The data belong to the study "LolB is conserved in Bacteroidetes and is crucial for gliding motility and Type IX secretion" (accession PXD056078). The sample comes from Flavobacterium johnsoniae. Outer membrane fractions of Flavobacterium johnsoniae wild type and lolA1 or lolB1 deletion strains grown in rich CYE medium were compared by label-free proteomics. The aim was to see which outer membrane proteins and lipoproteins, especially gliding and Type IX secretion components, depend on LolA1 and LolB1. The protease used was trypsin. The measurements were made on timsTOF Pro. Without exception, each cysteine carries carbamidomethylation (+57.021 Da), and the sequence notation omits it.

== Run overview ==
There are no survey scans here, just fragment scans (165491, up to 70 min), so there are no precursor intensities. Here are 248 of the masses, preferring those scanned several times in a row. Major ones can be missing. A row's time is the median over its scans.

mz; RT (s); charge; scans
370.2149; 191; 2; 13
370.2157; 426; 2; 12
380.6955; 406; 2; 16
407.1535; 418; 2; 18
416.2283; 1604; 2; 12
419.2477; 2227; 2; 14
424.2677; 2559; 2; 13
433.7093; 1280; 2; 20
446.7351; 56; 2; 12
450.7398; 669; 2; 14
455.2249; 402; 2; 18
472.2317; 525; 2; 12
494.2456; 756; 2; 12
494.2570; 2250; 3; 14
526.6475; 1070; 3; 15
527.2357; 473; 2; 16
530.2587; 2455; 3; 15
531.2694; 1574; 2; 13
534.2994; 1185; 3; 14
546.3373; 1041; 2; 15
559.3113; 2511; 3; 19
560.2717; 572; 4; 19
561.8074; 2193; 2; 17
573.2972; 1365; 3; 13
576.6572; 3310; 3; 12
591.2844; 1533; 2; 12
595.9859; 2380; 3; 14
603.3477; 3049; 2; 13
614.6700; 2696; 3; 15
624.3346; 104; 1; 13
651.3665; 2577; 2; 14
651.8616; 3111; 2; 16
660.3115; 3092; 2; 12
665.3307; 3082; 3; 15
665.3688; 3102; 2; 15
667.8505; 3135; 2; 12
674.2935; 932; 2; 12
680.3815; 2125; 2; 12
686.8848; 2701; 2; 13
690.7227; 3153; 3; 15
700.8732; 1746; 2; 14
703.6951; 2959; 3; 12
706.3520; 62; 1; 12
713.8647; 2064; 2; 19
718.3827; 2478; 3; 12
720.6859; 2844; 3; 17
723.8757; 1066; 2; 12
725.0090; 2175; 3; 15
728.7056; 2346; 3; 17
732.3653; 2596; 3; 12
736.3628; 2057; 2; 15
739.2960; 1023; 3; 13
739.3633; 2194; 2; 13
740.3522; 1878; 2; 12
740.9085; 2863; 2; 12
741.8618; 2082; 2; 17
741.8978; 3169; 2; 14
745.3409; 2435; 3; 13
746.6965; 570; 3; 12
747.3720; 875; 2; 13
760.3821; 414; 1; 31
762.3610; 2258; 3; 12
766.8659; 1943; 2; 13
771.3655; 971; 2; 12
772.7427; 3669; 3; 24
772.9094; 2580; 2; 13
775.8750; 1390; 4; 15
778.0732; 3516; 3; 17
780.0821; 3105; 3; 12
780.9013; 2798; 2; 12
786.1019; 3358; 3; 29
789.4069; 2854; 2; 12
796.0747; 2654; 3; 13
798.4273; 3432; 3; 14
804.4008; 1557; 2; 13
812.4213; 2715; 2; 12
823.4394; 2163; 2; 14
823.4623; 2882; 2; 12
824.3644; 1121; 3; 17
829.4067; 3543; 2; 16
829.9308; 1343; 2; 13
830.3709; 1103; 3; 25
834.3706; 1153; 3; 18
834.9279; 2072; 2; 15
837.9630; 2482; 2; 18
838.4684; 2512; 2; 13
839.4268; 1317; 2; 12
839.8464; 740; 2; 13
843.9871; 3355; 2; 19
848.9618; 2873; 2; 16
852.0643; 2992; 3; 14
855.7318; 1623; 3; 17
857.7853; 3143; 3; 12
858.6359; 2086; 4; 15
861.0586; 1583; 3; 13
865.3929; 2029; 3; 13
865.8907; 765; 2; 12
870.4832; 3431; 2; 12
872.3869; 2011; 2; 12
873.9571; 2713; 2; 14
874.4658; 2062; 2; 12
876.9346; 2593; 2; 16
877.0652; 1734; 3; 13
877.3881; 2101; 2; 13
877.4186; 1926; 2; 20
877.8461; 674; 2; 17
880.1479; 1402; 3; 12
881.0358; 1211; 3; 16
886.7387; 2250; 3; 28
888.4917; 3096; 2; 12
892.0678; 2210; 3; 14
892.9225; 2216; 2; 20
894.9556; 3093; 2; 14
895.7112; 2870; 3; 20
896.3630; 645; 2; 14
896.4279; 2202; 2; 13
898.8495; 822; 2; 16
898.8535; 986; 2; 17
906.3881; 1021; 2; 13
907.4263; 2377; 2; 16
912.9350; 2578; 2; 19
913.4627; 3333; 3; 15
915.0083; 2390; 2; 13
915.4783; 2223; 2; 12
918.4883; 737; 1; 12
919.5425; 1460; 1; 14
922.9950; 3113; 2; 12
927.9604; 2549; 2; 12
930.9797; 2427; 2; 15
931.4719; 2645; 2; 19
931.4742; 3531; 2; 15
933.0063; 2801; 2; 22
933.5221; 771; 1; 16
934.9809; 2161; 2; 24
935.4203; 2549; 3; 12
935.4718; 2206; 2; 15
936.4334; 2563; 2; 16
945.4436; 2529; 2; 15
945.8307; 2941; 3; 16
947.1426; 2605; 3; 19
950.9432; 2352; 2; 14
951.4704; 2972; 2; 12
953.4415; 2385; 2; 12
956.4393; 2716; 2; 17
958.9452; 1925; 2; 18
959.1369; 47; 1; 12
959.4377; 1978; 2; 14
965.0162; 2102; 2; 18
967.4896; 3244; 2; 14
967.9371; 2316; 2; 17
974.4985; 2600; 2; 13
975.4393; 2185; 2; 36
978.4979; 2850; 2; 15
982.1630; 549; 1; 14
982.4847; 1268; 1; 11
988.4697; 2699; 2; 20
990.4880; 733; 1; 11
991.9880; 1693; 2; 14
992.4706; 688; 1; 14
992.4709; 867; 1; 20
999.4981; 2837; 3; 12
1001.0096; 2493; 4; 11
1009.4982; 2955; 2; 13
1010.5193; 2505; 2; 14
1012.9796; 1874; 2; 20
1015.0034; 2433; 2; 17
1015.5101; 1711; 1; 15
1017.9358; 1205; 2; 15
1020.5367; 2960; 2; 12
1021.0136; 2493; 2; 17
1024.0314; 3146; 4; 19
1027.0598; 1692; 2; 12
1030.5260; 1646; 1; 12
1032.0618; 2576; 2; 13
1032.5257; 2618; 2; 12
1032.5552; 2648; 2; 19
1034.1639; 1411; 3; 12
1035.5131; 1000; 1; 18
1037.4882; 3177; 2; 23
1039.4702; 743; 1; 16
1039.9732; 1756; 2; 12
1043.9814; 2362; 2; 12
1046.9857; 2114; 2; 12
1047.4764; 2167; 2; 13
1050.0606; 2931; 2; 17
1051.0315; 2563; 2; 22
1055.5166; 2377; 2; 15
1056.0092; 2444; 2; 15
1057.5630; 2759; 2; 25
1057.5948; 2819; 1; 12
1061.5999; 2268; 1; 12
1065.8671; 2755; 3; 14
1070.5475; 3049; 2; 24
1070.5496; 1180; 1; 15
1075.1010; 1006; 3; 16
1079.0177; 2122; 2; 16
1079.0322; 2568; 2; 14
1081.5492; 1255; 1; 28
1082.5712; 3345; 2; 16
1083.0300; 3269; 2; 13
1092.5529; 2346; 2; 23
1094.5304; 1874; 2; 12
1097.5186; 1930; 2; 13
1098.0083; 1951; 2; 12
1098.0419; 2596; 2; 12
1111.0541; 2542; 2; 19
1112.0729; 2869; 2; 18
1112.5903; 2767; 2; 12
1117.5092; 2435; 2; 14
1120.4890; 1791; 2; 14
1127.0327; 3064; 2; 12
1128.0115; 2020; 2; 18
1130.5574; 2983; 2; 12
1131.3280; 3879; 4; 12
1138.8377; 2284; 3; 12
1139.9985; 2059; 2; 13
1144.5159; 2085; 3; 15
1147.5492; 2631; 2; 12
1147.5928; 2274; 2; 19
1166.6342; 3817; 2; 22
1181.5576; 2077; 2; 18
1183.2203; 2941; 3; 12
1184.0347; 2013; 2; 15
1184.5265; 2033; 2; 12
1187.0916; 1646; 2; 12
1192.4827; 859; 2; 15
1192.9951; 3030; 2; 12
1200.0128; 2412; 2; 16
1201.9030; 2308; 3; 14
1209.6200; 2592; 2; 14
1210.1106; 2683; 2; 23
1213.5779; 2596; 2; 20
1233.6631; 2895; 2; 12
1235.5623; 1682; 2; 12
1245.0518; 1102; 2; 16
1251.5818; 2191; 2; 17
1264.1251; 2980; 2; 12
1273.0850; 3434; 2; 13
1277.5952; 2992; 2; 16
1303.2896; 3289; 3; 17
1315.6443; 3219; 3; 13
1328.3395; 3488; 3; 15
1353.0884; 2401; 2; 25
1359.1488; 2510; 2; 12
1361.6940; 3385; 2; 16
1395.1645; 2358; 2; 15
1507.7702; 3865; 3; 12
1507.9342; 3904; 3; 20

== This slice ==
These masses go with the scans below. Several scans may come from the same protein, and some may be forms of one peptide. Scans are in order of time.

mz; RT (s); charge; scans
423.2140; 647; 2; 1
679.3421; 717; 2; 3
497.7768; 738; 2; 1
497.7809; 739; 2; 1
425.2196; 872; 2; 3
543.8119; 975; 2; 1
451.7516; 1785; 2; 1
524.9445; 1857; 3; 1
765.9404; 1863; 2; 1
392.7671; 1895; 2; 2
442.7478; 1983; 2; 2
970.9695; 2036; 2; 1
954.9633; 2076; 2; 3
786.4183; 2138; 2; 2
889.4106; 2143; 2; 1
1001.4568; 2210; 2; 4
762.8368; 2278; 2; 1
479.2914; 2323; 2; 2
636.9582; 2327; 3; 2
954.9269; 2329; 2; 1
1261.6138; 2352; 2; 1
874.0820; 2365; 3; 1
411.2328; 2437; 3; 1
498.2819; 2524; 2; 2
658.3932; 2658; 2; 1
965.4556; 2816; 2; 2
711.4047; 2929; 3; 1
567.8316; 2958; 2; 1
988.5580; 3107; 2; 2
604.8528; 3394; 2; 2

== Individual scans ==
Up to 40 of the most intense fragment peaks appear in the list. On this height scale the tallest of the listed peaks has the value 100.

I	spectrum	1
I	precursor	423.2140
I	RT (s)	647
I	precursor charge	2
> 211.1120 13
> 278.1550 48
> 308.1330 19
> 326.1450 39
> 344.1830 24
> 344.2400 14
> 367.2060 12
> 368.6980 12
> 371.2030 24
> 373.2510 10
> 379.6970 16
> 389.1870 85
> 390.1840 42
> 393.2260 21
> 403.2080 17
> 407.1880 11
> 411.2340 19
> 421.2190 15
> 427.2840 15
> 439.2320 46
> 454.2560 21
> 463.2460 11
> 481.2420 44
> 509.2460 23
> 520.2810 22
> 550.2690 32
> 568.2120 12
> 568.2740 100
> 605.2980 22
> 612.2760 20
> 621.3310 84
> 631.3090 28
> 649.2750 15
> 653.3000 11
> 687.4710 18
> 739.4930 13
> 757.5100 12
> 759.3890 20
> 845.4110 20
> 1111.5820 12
Sequences that fit:
* SHTLEMK (secure)
Source protein: UvrABC system protein C (uvrC, A5FM03)
Peaks accounted for:
m/z 278.16: y2
m/z 520.28: y4
m/z 621.33: y5
m/z 379.70: y6²⁺
m/z 326.15: b3
m/z 439.23: b4
m/z 568.27: b5
m/z 389.19: y3-H2O
m/z 308.13: b3-H2O
m/z 421.22: b4-H2O
m/z 211.11: b4-H2O²⁺
m/z 550.27: b5-H2O
m/z 411.23: a4
m/z 344.18: TLE internal
m/z 481.24: HTLE internal

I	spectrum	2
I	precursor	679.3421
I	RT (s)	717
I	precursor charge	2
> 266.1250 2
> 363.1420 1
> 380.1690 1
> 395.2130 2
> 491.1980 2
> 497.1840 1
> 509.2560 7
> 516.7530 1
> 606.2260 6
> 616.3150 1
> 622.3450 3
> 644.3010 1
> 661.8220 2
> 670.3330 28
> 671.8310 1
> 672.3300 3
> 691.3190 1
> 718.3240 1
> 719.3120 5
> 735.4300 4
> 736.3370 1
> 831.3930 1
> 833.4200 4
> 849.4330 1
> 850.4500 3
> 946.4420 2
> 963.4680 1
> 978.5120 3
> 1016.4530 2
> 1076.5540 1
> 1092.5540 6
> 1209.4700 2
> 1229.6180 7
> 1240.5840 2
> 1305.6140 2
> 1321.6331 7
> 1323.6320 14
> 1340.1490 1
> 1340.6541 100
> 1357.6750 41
Sequences that fit: unassigned

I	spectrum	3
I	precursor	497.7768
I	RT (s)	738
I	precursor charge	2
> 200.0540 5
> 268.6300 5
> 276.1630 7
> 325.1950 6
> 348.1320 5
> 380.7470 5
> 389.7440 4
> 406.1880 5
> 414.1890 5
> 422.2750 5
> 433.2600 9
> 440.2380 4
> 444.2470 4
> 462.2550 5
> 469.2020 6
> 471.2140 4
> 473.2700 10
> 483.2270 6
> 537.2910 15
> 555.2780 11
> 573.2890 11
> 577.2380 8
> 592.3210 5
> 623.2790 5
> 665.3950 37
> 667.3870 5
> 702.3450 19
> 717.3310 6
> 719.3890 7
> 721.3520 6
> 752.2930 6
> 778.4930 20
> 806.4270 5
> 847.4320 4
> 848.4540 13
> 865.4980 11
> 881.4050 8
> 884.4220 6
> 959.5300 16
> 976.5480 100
Sequences that fit:
* ESLKDFKK (probable)
Source protein: UvrABC system protein C (uvrC, A5FM03)
Peaks accounted for:
m/z 422.28: y3
m/z 665.40: y5
m/z 778.49: y6
m/z 389.74: y6²⁺
m/z 865.50: y7
m/z 433.26: y7²⁺
m/z 573.29: b5
m/z 848.45: b7
m/z 380.75: y6-H2O²⁺
m/z 555.28: b5-H2O
m/z 702.35: b6-H2O
m/z 444.25: SLKD internal

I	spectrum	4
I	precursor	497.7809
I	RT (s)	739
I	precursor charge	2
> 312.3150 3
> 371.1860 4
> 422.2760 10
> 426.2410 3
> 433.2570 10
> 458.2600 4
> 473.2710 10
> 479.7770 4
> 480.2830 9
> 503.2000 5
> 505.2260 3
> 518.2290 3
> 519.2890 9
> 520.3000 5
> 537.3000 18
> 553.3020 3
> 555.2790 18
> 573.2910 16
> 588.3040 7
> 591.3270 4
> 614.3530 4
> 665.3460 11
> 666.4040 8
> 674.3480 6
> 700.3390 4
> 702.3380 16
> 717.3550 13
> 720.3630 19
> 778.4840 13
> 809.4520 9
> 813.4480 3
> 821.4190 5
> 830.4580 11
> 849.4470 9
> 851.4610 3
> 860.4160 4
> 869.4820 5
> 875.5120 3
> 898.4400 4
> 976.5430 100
Same precursor as scan 3 and at about the same time. Recurring here: that scan's b5, y3, y6 and y7²⁺.
Sequences that fit:
* ESLKDFKK (secure)
Source protein: UvrABC system protein C (uvrC, A5FM03)
Peaks accounted for:
m/z 422.28: y3
m/z 537.30: y4
m/z 778.48: y6
m/z 433.26: y7²⁺
m/z 458.26: b4
m/z 573.29: b5
m/z 720.36: b6
m/z 519.29: y4-H2O
m/z 555.28: b5-H2O
m/z 702.34: b6-H2O

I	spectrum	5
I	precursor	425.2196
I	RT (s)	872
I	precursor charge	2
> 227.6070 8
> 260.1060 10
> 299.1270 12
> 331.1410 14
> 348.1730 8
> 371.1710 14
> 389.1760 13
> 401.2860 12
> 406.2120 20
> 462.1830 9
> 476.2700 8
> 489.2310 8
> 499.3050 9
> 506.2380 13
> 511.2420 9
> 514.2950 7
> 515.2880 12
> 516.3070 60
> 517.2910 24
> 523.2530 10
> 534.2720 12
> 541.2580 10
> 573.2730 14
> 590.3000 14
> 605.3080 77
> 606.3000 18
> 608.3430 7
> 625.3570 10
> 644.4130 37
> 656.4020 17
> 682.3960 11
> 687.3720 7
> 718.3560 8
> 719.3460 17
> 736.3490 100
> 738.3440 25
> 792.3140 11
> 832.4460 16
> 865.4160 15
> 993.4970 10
Sequences that fit:
* IMAQMQK (secure)
Source protein: UvrABC system protein C (uvrC, A5FM03)
Peaks accounted for:
m/z 406.21: y3
m/z 534.27: y4
m/z 605.31: y5
m/z 736.35: y6
m/z 331.14: MAQ internal
m/z 462.18: MAQM internal

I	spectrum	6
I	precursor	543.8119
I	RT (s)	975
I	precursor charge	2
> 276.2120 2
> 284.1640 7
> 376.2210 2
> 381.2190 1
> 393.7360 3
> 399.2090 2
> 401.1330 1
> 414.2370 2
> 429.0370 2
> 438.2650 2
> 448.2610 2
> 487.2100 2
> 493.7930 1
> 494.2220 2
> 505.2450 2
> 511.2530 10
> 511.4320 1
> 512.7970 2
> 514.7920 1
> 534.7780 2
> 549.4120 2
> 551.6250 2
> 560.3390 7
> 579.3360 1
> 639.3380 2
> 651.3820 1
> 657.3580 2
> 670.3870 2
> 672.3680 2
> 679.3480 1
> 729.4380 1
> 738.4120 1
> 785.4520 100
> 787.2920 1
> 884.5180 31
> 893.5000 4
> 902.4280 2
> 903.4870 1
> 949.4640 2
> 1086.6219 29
Sequences that fit:
* TTVPQLGDKK (probable)
Source protein: UvrABC system protein C (uvrC, A5FM03)
Peaks accounted for:
m/z 560.34: y5
m/z 785.45: y7
m/z 884.52: y8
m/z 670.39: y6-H2O
m/z 284.16: b3-H2O
m/z 381.22: b4-H2O
m/z 1086.62: p
m/z 414.24: LGDK internal
m/z 511.25: PQLGD internal

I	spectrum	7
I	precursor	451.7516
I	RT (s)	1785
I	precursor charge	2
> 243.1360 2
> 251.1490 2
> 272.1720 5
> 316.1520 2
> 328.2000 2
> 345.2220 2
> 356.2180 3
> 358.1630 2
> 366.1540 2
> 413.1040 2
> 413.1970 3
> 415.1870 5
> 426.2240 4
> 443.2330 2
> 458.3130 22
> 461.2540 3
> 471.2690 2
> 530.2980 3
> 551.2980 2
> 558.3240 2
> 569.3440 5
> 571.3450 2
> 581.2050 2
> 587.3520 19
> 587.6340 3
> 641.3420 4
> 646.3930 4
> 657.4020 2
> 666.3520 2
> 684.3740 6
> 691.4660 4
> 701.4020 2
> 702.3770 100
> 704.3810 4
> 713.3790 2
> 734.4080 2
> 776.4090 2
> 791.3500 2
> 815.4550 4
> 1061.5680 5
Sequences that fit:
* SIDELGLR (secure)
Source protein: UvrABC system protein C (uvrC, A5FM03)
Peaks accounted for:
m/z 345.22: y3
m/z 458.31: y4
m/z 587.35: y5
m/z 702.38: y6
m/z 815.46: y7
m/z 316.15: b3
m/z 328.20: y3-NH3
m/z 569.34: y5-H2O
m/z 684.37: y6-H2O
m/z 443.23: p-NH3²⁺
m/z 243.14: EL internal
m/z 358.16: IDE internal

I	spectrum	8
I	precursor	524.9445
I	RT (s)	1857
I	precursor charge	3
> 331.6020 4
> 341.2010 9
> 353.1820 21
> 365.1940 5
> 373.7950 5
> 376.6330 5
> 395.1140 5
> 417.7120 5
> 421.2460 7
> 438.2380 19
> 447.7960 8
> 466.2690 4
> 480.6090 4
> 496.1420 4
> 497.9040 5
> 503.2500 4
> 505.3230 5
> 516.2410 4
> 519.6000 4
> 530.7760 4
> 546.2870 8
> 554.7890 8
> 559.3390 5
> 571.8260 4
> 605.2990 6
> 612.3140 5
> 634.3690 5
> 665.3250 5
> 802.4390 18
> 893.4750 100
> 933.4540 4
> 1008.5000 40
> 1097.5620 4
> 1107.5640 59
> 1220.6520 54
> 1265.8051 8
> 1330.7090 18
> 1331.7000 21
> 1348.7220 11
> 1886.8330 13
Sequences that fit:
* [Gln->pyro-Glu]-QLQIVDPDRHVNR (secure)
Source protein: UvrABC system protein C (uvrC, A5FM03)
Peaks accounted for:
m/z 341.20: y5²⁺
m/z 893.48: y7
m/z 1008.50: y8
m/z 1107.56: y9
m/z 1220.65: y10
m/z 1348.72: y11
m/z 353.18: b3
m/z 466.27: b4
m/z 438.24: y7-H2O²⁺
m/z 1330.71: y11-H2O
m/z 1331.70: y11-NH3

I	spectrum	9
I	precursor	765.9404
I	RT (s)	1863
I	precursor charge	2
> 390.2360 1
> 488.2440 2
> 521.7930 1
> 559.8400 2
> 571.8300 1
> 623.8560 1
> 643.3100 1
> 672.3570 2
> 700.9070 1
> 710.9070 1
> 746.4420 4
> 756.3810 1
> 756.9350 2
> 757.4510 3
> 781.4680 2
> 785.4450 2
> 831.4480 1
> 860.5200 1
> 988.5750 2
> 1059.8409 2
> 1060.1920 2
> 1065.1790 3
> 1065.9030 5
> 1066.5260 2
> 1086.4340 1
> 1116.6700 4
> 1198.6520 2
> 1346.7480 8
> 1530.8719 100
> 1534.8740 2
Sequences that fit:
* LATEKEISAVVGVSK (secure)
Source protein: UvrABC system protein C (uvrC, A5FM03)
Peaks accounted for:
m/z 390.24: y4
m/z 746.44: y8
m/z 988.58: y10
m/z 1116.67: y11
m/z 1346.75: y13
m/z 672.36: b6
m/z 785.45: b7
m/z 521.79: b10²⁺
m/z 1198.65: b12
m/z 757.45: a7
m/z 756.94: p-H2O²⁺
m/z 1530.87: p

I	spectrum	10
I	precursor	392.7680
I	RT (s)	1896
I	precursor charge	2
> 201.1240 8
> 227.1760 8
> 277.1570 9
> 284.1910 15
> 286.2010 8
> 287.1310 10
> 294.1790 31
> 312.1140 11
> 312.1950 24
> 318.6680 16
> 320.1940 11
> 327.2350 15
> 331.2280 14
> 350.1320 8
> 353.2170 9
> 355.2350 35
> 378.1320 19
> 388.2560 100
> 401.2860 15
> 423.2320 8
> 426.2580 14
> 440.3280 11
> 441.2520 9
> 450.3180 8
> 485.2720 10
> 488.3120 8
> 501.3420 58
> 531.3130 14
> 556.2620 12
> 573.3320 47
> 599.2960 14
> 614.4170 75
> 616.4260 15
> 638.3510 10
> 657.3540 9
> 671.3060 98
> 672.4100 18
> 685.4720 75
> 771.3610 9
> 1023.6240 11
Sequences that fit:
* VAIIGIAK (probable)
Source protein: UvrABC system protein C (uvrC, A5FM03)
Peaks accounted for:
m/z 331.23: y3
m/z 388.26: y4
m/z 501.34: y5
m/z 614.42: y6
m/z 685.47: y7
m/z 201.12: y2-NH3
m/z 355.24: AIIG internal

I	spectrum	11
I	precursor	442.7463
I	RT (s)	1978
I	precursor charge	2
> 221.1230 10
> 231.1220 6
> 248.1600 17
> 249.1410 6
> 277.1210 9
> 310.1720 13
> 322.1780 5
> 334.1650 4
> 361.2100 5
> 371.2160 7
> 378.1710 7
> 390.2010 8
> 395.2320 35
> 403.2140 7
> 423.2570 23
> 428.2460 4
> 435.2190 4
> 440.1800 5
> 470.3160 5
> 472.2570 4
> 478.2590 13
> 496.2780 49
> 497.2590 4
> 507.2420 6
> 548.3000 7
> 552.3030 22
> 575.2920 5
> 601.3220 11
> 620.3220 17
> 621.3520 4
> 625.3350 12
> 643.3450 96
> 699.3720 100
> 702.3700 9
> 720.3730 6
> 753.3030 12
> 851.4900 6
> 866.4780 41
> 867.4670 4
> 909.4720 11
Sequences that fit:
* QIFTFTK (secure)
Source protein: Trimeric autotransporter adhesin (Fjoh_2050, A5FI90)
Peaks accounted for:
m/z 248.16: y2
m/z 395.23: y3
m/z 496.28: y4
m/z 643.35: y5
m/z 322.18: y5²⁺
m/z 478.26: y4-H2O
m/z 625.34: y5-H2O
m/z 472.26: b4-H2O
m/z 720.37: b6-H2O

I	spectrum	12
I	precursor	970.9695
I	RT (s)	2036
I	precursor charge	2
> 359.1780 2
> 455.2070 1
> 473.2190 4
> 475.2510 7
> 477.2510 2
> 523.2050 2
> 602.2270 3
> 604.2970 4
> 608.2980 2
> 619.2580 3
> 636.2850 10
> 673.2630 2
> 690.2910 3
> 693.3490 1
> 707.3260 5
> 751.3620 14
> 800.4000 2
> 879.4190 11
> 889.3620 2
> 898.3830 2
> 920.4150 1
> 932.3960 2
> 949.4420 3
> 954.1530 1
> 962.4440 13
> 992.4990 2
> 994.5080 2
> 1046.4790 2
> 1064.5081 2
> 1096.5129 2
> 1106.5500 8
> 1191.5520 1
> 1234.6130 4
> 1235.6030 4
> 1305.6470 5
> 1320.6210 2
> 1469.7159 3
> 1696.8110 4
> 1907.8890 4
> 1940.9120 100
Sequences that fit:
* LMNNYAQNLQFEEAQK (secure)
Source protein: UvrABC system protein C (uvrC, A5FM03)
Peaks accounted for:
m/z 475.25: y4
m/z 604.30: y5
m/z 751.36: y6
m/z 879.42: y7
m/z 992.50: y8
m/z 1106.55: y9
m/z 1234.61: y10
m/z 1305.65: y11
m/z 1696.81: y14
m/z 359.18: b3
m/z 473.22: b4
m/z 636.29: b5
m/z 707.33: b6
m/z 455.21: b4-H2O
m/z 619.26: b5-NH3
m/z 690.29: b6-NH3
m/z 932.40: b8-NH3
m/z 1320.62: b11-NH3
m/z 962.44: p-NH3²⁺
m/z 1940.91: p

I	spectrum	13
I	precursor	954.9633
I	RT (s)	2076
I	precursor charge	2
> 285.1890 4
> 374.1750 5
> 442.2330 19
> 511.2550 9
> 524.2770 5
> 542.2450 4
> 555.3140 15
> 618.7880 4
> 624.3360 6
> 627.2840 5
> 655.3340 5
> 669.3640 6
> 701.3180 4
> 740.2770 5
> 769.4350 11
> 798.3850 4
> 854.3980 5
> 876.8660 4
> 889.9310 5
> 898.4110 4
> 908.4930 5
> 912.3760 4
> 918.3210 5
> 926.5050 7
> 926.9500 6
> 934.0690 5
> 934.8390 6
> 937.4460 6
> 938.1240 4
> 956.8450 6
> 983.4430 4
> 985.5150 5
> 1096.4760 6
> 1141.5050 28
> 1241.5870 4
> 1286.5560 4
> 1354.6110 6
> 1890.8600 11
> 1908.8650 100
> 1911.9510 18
Sequences that fit:
* IAGAELNVSAEDIDYSNK (probable)
Source protein: Beta sliding clamp (dnaN, Q93LM9)
Peaks accounted for:
m/z 511.26: y4
m/z 854.40: y7
m/z 983.44: y8
m/z 1141.51: y10
m/z 1354.61: y12
m/z 898.41: y17²⁺
m/z 442.23: b5
m/z 555.31: b6
m/z 669.36: b7
m/z 926.51: b10
m/z 889.93: y17-NH3²⁺
m/z 908.49: b10-H2O

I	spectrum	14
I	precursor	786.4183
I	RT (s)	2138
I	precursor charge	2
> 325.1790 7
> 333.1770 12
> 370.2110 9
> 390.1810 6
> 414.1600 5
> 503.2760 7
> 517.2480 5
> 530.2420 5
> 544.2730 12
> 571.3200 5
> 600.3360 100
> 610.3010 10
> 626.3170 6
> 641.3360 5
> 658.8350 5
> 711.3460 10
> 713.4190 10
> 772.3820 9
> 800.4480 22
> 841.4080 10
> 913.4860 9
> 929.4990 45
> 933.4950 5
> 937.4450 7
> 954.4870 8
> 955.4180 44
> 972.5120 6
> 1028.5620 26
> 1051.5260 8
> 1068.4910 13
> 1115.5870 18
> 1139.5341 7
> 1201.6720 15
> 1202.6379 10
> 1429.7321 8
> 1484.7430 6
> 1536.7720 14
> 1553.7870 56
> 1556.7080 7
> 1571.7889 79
Sequences that fit:
* AALNSSVESIPGIGEK (secure)
Source protein: UvrABC system protein C (uvrC, A5FM03)
Peaks accounted for:
m/z 333.18: y3
m/z 503.28: y5
m/z 600.34: y6
m/z 713.42: y7
m/z 800.45: y8
m/z 929.50: y9
m/z 1028.56: y10
m/z 1115.59: y11
m/z 1202.64: y12
m/z 658.84: y13²⁺
m/z 1429.73: y14
m/z 370.21: b4
m/z 544.27: b6
m/z 772.38: b8
m/z 972.51: b10
m/z 626.32: b7-NH3
m/z 841.41: b9-H2O
m/z 954.49: b10-H2O
m/z 1051.53: b11-H2O

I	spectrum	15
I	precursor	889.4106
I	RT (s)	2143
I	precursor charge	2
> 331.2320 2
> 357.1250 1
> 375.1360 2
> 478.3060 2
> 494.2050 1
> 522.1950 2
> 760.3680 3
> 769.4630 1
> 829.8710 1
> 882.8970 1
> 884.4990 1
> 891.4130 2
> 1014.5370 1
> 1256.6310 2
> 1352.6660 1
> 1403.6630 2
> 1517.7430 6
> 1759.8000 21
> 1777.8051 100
Sequences that fit:
* EMNFNEEDKYFLAK (probable)
Source protein: 2TM domain-containing protein (SAMN05444388_102484, A0A1M5JE71)
Peaks accounted for:
m/z 331.23: y3
m/z 478.31: y4
m/z 769.46: y6
m/z 884.50: y7
m/z 1256.63: y10
m/z 1403.66: y11
m/z 1517.74: y12
m/z 375.14: b3
m/z 522.20: b4
m/z 357.13: b3-H2O

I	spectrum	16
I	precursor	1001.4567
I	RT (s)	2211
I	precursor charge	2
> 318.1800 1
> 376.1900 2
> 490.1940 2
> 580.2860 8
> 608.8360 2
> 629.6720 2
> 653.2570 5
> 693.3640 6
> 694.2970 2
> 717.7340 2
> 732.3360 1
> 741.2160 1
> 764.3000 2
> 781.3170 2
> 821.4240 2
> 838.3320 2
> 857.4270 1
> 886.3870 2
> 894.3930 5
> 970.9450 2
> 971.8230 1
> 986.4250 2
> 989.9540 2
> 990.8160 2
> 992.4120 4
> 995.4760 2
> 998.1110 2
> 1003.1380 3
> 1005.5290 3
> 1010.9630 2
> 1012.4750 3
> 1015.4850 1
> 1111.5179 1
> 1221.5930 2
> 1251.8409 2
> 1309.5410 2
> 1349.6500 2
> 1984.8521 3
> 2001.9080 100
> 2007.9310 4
Sequences that fit:
* LTCDYQGDDLQIGFNSR (secure)
Source protein: Beta sliding clamp (dnaN, Q93LM9)
Peaks accounted for:
m/z 376.19: y3
m/z 580.29: y5
m/z 693.36: y6
m/z 821.42: y7
m/z 1221.59: y11
m/z 1349.65: y12
m/z 894.39: y15²⁺
m/z 490.19: b4
m/z 653.26: b5
m/z 781.32: b6
m/z 838.33: b7
m/z 1309.54: b11
m/z 764.30: b6-NH3
m/z 318.18: IGF internal

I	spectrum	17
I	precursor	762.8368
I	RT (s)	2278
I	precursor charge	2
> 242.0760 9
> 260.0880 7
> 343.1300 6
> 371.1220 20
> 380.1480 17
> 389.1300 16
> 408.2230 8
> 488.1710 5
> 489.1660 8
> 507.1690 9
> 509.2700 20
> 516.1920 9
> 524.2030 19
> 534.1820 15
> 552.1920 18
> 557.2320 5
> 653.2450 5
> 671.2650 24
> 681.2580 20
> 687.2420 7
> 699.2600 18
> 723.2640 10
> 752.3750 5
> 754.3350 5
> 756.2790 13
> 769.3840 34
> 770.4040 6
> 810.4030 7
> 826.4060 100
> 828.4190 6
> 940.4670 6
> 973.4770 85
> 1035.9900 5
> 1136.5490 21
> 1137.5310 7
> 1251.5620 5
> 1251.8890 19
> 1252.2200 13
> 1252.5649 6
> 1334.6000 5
Sequences that fit:
* DGSEYFGPYTNFK (secure)
Source protein: UvrABC system protein C (uvrC, A5FM03)
Peaks accounted for:
m/z 408.22: y3
m/z 509.27: y4
m/z 769.38: y6
m/z 826.41: y7
m/z 973.48: y8
m/z 1136.55: y9
m/z 260.09: b3
m/z 389.13: b4
m/z 552.19: b5
m/z 699.26: b6
m/z 756.28: b7
m/z 1334.60: y11-H2O
m/z 242.08: b3-H2O
m/z 371.12: b4-H2O
m/z 534.18: b5-H2O
m/z 681.26: b6-H2O
m/z 671.27: a6

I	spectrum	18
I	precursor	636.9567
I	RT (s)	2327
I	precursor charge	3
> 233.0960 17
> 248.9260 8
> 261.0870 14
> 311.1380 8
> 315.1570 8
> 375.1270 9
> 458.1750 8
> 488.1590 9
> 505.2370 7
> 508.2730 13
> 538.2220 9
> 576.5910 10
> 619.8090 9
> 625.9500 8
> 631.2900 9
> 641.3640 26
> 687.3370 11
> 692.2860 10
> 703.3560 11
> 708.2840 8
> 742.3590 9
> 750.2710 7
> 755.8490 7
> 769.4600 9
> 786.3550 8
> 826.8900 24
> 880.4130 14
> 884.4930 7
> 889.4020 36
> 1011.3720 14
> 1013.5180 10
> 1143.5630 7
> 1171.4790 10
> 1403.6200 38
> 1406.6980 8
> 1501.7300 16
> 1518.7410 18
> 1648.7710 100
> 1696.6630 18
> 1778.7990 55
Compared with scan 15, this peptide measures about 131.04 Da heavier. Recurring here: scan 15's y6 and y7. Moved by the same mass: scan 15's y12 to 1648.77 (y13 here).
Sequences that fit:
* MEMNFNEEDKYFLAK (probable)
Source protein: 2TM domain-containing protein (SAMN05444388_102484, A0A1M5JE71)
Peaks accounted for:
m/z 641.36: y5
m/z 769.46: y6
m/z 884.49: y7
m/z 1013.52: y8
m/z 1648.77: y13
m/z 889.40: y14²⁺
m/z 261.09: b2
m/z 619.81: y10-H2O²⁺
m/z 880.41: y14-H2O²⁺
m/z 488.16: b4-H2O
m/z 750.27: b6-NH3
m/z 233.10: a2
m/z 631.29: p-NH3³⁺
m/z 311.14: YF internal

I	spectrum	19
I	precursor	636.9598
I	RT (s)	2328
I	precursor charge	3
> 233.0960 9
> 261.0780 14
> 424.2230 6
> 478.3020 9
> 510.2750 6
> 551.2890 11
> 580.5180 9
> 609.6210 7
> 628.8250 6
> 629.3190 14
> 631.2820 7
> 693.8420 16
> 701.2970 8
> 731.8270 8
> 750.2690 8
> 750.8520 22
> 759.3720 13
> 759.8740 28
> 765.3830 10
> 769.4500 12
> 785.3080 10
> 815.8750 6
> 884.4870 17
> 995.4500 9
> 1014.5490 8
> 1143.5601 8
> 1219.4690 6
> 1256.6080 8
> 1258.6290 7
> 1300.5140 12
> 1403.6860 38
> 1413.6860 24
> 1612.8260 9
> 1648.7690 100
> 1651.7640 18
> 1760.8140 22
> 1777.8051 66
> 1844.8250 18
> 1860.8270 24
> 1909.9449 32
Same precursor as scan 18 and at about the same time. Recurring here: that scan's y6, y7 and y13.
Sequences that fit:
* MEMNFNEEDKYFLAK (secure)
Source protein: 2TM domain-containing protein (SAMN05444388_102484, A0A1M5JE71)
Peaks accounted for:
m/z 478.30: y4
m/z 769.45: y6
m/z 884.49: y7
m/z 1256.61: y10
m/z 1403.69: y11
m/z 759.37: y12²⁺
m/z 1648.77: y13
m/z 1777.81: y14
m/z 693.84: y11-NH3²⁺
m/z 750.85: y12-NH3²⁺
m/z 815.88: y13-H2O²⁺
m/z 233.10: a2
m/z 631.28: p-NH3³⁺
m/z 424.22: YFL internal

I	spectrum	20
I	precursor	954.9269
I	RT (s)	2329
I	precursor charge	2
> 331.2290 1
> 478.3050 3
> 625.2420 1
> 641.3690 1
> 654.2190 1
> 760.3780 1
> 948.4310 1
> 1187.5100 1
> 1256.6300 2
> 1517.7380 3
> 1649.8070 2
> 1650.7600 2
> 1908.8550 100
Against scan 15, this peptide measures about 131.03 Da heavier. Recurring here: that scan's y4, y10 and y12.
Sequences that fit:
* MEMNFNEEDKYFLAK (probable)
Source protein: 2TM domain-containing protein (SAMN05444388_102484, A0A1M5JE71)
Peaks accounted for:
m/z 478.31: y4
m/z 641.37: y5
m/z 1256.63: y10
m/z 1517.74: y12
m/z 1908.86: p

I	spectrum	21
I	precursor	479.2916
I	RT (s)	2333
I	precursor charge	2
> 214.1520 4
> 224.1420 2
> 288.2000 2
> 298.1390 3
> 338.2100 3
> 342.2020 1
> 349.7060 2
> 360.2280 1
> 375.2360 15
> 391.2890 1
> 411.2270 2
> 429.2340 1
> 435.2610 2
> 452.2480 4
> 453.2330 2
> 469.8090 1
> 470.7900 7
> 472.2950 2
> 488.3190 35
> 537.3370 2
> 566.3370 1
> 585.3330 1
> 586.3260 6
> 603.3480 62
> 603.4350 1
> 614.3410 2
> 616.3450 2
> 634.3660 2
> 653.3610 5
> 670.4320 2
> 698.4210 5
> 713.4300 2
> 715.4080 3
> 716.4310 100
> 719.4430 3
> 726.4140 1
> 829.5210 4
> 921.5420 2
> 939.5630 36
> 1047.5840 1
Sequences that fit:
* QILDLSIR (secure)
Source protein: UvrABC system protein C (uvrC, A5FM03)
Peaks accounted for:
m/z 288.20: y2
m/z 375.24: y3
m/z 488.32: y4
m/z 603.35: y5
m/z 716.43: y6
m/z 829.52: y7
m/z 585.33: y5-H2O
m/z 586.33: y5-NH3
m/z 698.42: y6-H2O
m/z 224.14: b2-H2O
m/z 338.21: b3-NH3
m/z 452.25: b4-H2O
m/z 453.23: b4-NH3
m/z 214.15: a2
m/z 342.20: ILD internal
m/z 429.23: LDLS internal

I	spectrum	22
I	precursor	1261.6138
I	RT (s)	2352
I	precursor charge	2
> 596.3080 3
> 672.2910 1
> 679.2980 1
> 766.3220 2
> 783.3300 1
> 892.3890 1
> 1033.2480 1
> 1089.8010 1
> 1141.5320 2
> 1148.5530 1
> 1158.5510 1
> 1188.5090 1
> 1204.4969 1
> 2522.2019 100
Sequences that fit:
* LNSNNEQIEVSSSQIISSDWSGK (uncertain)
Source protein: Trimeric autotransporter adhesin (Fjoh_2050, A5FI90), if the peptide is right
Peaks accounted for:
m/z 679.30: y6
m/z 766.32: y7
m/z 672.29: b6
m/z 1141.53: b10
m/z 783.33: b7-NH3
m/z 2522.20: p

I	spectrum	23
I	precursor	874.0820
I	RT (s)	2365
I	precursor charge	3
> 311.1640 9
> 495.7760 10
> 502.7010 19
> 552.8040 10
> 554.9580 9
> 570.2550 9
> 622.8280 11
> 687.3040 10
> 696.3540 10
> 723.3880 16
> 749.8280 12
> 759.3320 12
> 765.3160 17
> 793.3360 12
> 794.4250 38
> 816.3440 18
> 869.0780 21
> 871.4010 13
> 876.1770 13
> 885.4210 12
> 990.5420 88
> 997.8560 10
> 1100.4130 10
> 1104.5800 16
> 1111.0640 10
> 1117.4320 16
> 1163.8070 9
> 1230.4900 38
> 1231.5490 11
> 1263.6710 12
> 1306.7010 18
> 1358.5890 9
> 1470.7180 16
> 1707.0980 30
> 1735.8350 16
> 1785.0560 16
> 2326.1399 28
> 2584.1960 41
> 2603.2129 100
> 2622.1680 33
Sequences that fit:
* HIECFDNSNIQGTNPVAACVVFK (probable)
Source protein: UvrABC system protein C (uvrC, A5FM03)
Peaks accounted for:
m/z 723.39: y6
m/z 794.43: y7
m/z 990.54: y9
m/z 495.78: y9²⁺
m/z 1104.58: y10
m/z 552.80: y10²⁺
m/z 687.30: b5
m/z 1117.43: b9
m/z 1358.59: b11
m/z 622.83: y12-H2O²⁺
m/z 1100.41: b9-NH3
m/z 749.83: b13-H2O²⁺

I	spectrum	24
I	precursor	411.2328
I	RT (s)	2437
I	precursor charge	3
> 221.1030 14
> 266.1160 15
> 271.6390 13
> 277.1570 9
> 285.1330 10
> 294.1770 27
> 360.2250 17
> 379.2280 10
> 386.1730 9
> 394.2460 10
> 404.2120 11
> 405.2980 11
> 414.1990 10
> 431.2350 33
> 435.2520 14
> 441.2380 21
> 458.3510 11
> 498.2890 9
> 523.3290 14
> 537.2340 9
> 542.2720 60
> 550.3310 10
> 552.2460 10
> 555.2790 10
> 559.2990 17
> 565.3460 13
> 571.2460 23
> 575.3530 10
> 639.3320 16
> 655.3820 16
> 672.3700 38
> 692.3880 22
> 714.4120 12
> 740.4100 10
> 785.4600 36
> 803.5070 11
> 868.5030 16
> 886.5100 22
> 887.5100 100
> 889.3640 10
Sequences that fit:
* TMLTLIQHFK (secure)
Source protein: UvrABC system protein C (uvrC, A5FM03)
Peaks accounted for:
m/z 294.18: y2
m/z 431.24: y3
m/z 559.30: y4
m/z 672.37: y5
m/z 785.46: y6
m/z 886.51: y7
m/z 277.16: y2-NH3
m/z 542.27: y4-NH3
m/z 271.64: y4-NH3²⁺
m/z 868.50: y7-H2O
m/z 435.25: y7-NH3²⁺
m/z 655.38: b6-H2O
m/z 285.13: HF internal

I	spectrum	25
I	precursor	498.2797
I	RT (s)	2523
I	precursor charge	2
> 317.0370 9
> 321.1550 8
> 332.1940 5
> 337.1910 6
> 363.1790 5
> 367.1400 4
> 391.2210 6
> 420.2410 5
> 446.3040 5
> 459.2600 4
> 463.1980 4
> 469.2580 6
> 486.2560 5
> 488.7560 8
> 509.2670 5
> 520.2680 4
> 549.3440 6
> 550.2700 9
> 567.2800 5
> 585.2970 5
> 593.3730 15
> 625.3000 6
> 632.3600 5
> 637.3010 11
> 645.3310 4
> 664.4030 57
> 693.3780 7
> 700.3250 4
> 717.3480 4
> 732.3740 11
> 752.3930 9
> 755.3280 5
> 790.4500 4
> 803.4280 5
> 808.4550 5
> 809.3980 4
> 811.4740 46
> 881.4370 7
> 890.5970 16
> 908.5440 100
Sequences that fit:
* SPFAFSIVK (secure)
Source protein: Uncharacterized protein (Fjoh_3940, A5FCX4)
Peaks accounted for:
m/z 446.30: y4
m/z 593.37: y5
m/z 664.40: y6
m/z 811.47: y7
m/z 908.54: y8
m/z 550.27: b5
m/z 637.30: b6
m/z 732.37: b7-H2O

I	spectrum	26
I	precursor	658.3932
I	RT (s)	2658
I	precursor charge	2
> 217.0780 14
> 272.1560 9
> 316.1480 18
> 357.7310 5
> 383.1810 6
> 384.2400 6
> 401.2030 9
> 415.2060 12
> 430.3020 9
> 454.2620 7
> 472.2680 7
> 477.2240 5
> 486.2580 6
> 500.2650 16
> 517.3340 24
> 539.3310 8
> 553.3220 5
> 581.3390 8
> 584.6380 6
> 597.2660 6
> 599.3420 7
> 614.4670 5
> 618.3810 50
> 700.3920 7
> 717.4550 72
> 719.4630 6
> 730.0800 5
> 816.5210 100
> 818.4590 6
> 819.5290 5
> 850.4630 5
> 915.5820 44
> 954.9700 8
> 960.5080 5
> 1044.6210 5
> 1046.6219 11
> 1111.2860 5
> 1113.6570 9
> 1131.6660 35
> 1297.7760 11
Sequences that fit:
* EISAVVGVSKAKK (favoured)
Source protein: UvrABC system protein C (uvrC, A5FM03), if the peptide is right
Peaks accounted for:
m/z 717.46: y7
m/z 816.52: y8
m/z 915.58: y9
m/z 401.20: b4
m/z 500.27: b5
m/z 599.34: b6
m/z 383.18: b4-H2O
m/z 581.34: b6-H2O
m/z 472.27: a5
m/z 272.16: ISA internal

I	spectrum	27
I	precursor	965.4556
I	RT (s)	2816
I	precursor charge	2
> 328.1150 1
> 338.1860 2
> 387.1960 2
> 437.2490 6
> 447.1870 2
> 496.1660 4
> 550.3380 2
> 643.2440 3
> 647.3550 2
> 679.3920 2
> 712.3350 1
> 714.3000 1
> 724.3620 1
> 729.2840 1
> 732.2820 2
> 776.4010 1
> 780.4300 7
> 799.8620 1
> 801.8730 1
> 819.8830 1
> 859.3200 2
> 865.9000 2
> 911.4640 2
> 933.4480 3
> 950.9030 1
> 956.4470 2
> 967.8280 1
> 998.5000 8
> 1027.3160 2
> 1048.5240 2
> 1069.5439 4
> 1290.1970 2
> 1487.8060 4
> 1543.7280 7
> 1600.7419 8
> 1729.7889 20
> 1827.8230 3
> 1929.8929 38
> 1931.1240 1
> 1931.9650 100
Sequences that fit:
* TVEGPDDFASMTEIVYR (secure)
Source protein: UvrABC system protein C (uvrC, A5FM03)
Peaks accounted for:
m/z 338.19: y2
m/z 437.25: y3
m/z 550.34: y4
m/z 780.43: y6
m/z 911.46: y7
m/z 998.50: y8
m/z 1069.54: y9
m/z 1543.73: y13
m/z 1600.74: y14
m/z 1729.79: y15
m/z 387.20: b4
m/z 714.30: b7
m/z 956.45: p-H2O²⁺
m/z 1929.89: p
m/z 328.12: PDD internal

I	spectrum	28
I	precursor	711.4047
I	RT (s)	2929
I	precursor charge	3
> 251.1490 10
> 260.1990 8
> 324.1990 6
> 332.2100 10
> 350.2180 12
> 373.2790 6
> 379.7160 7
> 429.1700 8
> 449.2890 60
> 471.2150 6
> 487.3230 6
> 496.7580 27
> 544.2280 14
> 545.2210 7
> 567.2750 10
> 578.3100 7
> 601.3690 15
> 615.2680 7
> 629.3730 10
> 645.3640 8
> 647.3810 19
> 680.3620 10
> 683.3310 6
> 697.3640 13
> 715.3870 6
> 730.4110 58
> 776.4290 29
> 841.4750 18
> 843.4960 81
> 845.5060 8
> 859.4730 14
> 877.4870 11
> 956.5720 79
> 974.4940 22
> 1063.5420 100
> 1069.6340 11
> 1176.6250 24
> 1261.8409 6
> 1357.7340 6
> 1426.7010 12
Sequences that fit:
* HIVVPTETDALLLENNLIK (secure)
Source protein: UvrABC system protein C (uvrC, A5FM03)
Peaks accounted for:
m/z 260.20: y2
m/z 373.28: y3
m/z 487.32: y4
m/z 601.37: y5
m/z 730.41: y6
m/z 843.50: y7
m/z 956.57: y8
m/z 251.15: b2
m/z 350.22: b3
m/z 449.29: b4
m/z 647.38: b6
m/z 324.20: b6²⁺
m/z 776.43: b7
m/z 877.49: b8
m/z 496.76: b9²⁺
m/z 1063.54: b10
m/z 1176.63: b11
m/z 645.36: b12²⁺
m/z 332.21: b3-H2O
m/z 629.37: b6-H2O
m/z 379.72: b7-H2O²⁺
m/z 859.47: b8-H2O
m/z 974.49: b9-H2O
m/z 544.23: PTETD internal

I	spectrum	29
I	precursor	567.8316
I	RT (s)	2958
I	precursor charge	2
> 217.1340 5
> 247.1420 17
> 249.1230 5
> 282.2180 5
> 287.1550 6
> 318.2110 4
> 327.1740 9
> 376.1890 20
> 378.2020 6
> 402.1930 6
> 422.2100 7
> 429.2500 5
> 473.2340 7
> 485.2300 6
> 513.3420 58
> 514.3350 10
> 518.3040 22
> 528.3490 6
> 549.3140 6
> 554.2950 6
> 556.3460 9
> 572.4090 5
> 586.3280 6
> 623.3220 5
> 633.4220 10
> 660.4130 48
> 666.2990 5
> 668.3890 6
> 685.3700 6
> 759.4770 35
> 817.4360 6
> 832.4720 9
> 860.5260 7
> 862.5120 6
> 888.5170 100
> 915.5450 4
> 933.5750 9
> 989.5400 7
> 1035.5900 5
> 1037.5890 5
Sequences that fit:
* VFEVFPVLGK (secure)
Source protein: 2TM domain-containing protein (SAMN05444388_102484, A0A1M5JE71)
Peaks accounted for:
m/z 513.34: y5
m/z 660.41: y6
m/z 759.48: y7
m/z 888.52: y8
m/z 1035.59: y9
m/z 518.30: y9²⁺
m/z 247.14: b2
m/z 376.19: b3

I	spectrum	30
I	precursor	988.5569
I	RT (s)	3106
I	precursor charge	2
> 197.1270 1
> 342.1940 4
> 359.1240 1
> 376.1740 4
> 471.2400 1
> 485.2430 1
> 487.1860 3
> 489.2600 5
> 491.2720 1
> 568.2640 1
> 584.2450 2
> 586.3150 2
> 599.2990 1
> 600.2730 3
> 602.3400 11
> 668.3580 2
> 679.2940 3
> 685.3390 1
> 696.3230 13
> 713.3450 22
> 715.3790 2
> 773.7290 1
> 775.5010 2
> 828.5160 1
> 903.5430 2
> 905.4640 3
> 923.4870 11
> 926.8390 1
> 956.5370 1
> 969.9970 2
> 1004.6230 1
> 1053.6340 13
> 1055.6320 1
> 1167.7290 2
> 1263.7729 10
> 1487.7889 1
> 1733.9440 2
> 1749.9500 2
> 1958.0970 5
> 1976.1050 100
Sequences that fit:
* LLDENQPLPQLIIIDGGK (probable)
Source protein: UvrABC system protein C (uvrC, A5FM03)
Peaks accounted for:
m/z 489.26: y5
m/z 602.34: y6
m/z 828.52: y8
m/z 1053.63: y10
m/z 1263.77: y12
m/z 1749.95: y16
m/z 471.24: b4
m/z 713.35: b6
m/z 923.49: b8
m/z 568.26: b5-NH3
m/z 696.32: b6-NH3
m/z 905.46: b8-H2O
m/z 1976.11: p

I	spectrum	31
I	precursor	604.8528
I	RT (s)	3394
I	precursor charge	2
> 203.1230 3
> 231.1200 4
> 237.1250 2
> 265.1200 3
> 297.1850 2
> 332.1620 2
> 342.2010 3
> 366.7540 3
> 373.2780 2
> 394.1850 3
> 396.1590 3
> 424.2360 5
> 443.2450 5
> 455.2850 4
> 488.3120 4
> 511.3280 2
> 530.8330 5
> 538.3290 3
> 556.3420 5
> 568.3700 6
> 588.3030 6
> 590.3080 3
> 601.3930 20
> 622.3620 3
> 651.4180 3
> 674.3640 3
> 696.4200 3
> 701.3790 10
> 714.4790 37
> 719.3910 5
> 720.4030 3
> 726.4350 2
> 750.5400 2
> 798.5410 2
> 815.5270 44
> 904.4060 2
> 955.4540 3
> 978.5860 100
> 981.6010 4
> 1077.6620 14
Sequences that fit:
* MVYTILDLIK (secure)
Source protein: UvrABC system protein C (uvrC, A5FM03)
Peaks accounted for:
m/z 373.28: y3
m/z 488.31: y4
m/z 601.39: y5
m/z 714.48: y6
m/z 815.53: y7
m/z 978.59: y8
m/z 1077.66: y9
m/z 231.12: b2
m/z 394.19: b3
m/z 590.31: b5-H2O
m/z 203.12: a2
m/z 237.13: YT-CO internal
m/z 265.12: YT internal
m/z 342.20: ILD internal
m/z 455.29: ILDL internal

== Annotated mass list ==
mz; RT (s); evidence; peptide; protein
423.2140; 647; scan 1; SHTLEMK; uvrC
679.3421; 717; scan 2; no label; -
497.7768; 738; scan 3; ESLKDFKK; uvrC
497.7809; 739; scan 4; ESLKDFKK; uvrC
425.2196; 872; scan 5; IMAQMQK; uvrC
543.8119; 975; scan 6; TTVPQLGDKK; uvrC
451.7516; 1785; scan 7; SIDELGLR; uvrC
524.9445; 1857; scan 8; [Gln->pyro-Glu]-QLQIVDPDRHVNR; uvrC
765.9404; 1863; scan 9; LATEKEISAVVGVSK; uvrC
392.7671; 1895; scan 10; VAIIGIAK; uvrC
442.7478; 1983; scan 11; QIFTFTK; Trimeric autotransporter adhesin (A5FI90)
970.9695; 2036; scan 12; LMNNYAQNLQFEEAQK; uvrC
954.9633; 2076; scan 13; IAGAELNVSAEDIDYSNK; dnaN
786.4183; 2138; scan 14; AALNSSVESIPGIGEK; uvrC
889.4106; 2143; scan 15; EMNFNEEDKYFLAK; 2TM domain-containing protein (A0A1M5JE71)
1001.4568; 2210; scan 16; LTCDYQGDDLQIGFNSR; dnaN
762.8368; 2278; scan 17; DGSEYFGPYTNFK; uvrC
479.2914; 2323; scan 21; QILDLSIR; uvrC
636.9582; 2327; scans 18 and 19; MEMNFNEEDKYFLAK; 2TM domain-containing protein (A0A1M5JE71)
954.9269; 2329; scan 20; MEMNFNEEDKYFLAK; 2TM domain-containing protein (A0A1M5JE71)
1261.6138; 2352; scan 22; LNSNNEQIEVSSSQIISSDWSGK (uncertain); Trimeric autotransporter adhesin (A5FI90), if the peptide is right
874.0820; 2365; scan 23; HIECFDNSNIQGTNPVAACVVFK; uvrC
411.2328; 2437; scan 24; TMLTLIQHFK; uvrC
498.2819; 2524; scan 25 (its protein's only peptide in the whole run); SPFAFSIVK; Uncharacterized protein (A5FCX4) (rests on one peptide)
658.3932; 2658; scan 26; EISAVVGVSKAKK (uncertain); uvrC, if the peptide is right
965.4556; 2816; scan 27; TVEGPDDFASMTEIVYR; uvrC
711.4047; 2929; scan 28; HIVVPTETDALLLENNLIK; uvrC
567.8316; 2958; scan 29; VFEVFPVLGK; 2TM domain-containing protein (A0A1M5JE71)
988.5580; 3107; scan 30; LLDENQPLPQLIIIDGGK; uvrC
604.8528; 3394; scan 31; MVYTILDLIK; uvrC

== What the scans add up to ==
- Scans 1, 3, 4, 5, 6, 7, 8, 9, 10, 12, 14, 17, 21, 23, 24, 27, 28, 30 and 31: 18 peptides of UvrABC system protein C (uvrC, A5FM03). These scans cover residues 67-85, 123-145, 208-231, 283-289, 332-349, 361-380, 390-412, 428-444, 449-466, 475-482, 485-492, 540-565 and 572-586 of its 597 residues. Scan 26 may belong here too.
- Scans 13 and 16: 2 peptides of Beta sliding clamp (dnaN, Q93LM9). These scans cover residues 284-301 and 306-322 of its 372 residues.
- Scans 15, 18, 19, 20 and 29: 3 peptides of 2TM domain-containing protein (SAMN05444388_102484, A0A1M5JE71). These scans cover residues 5-19 and 74-83 of its 105 residues.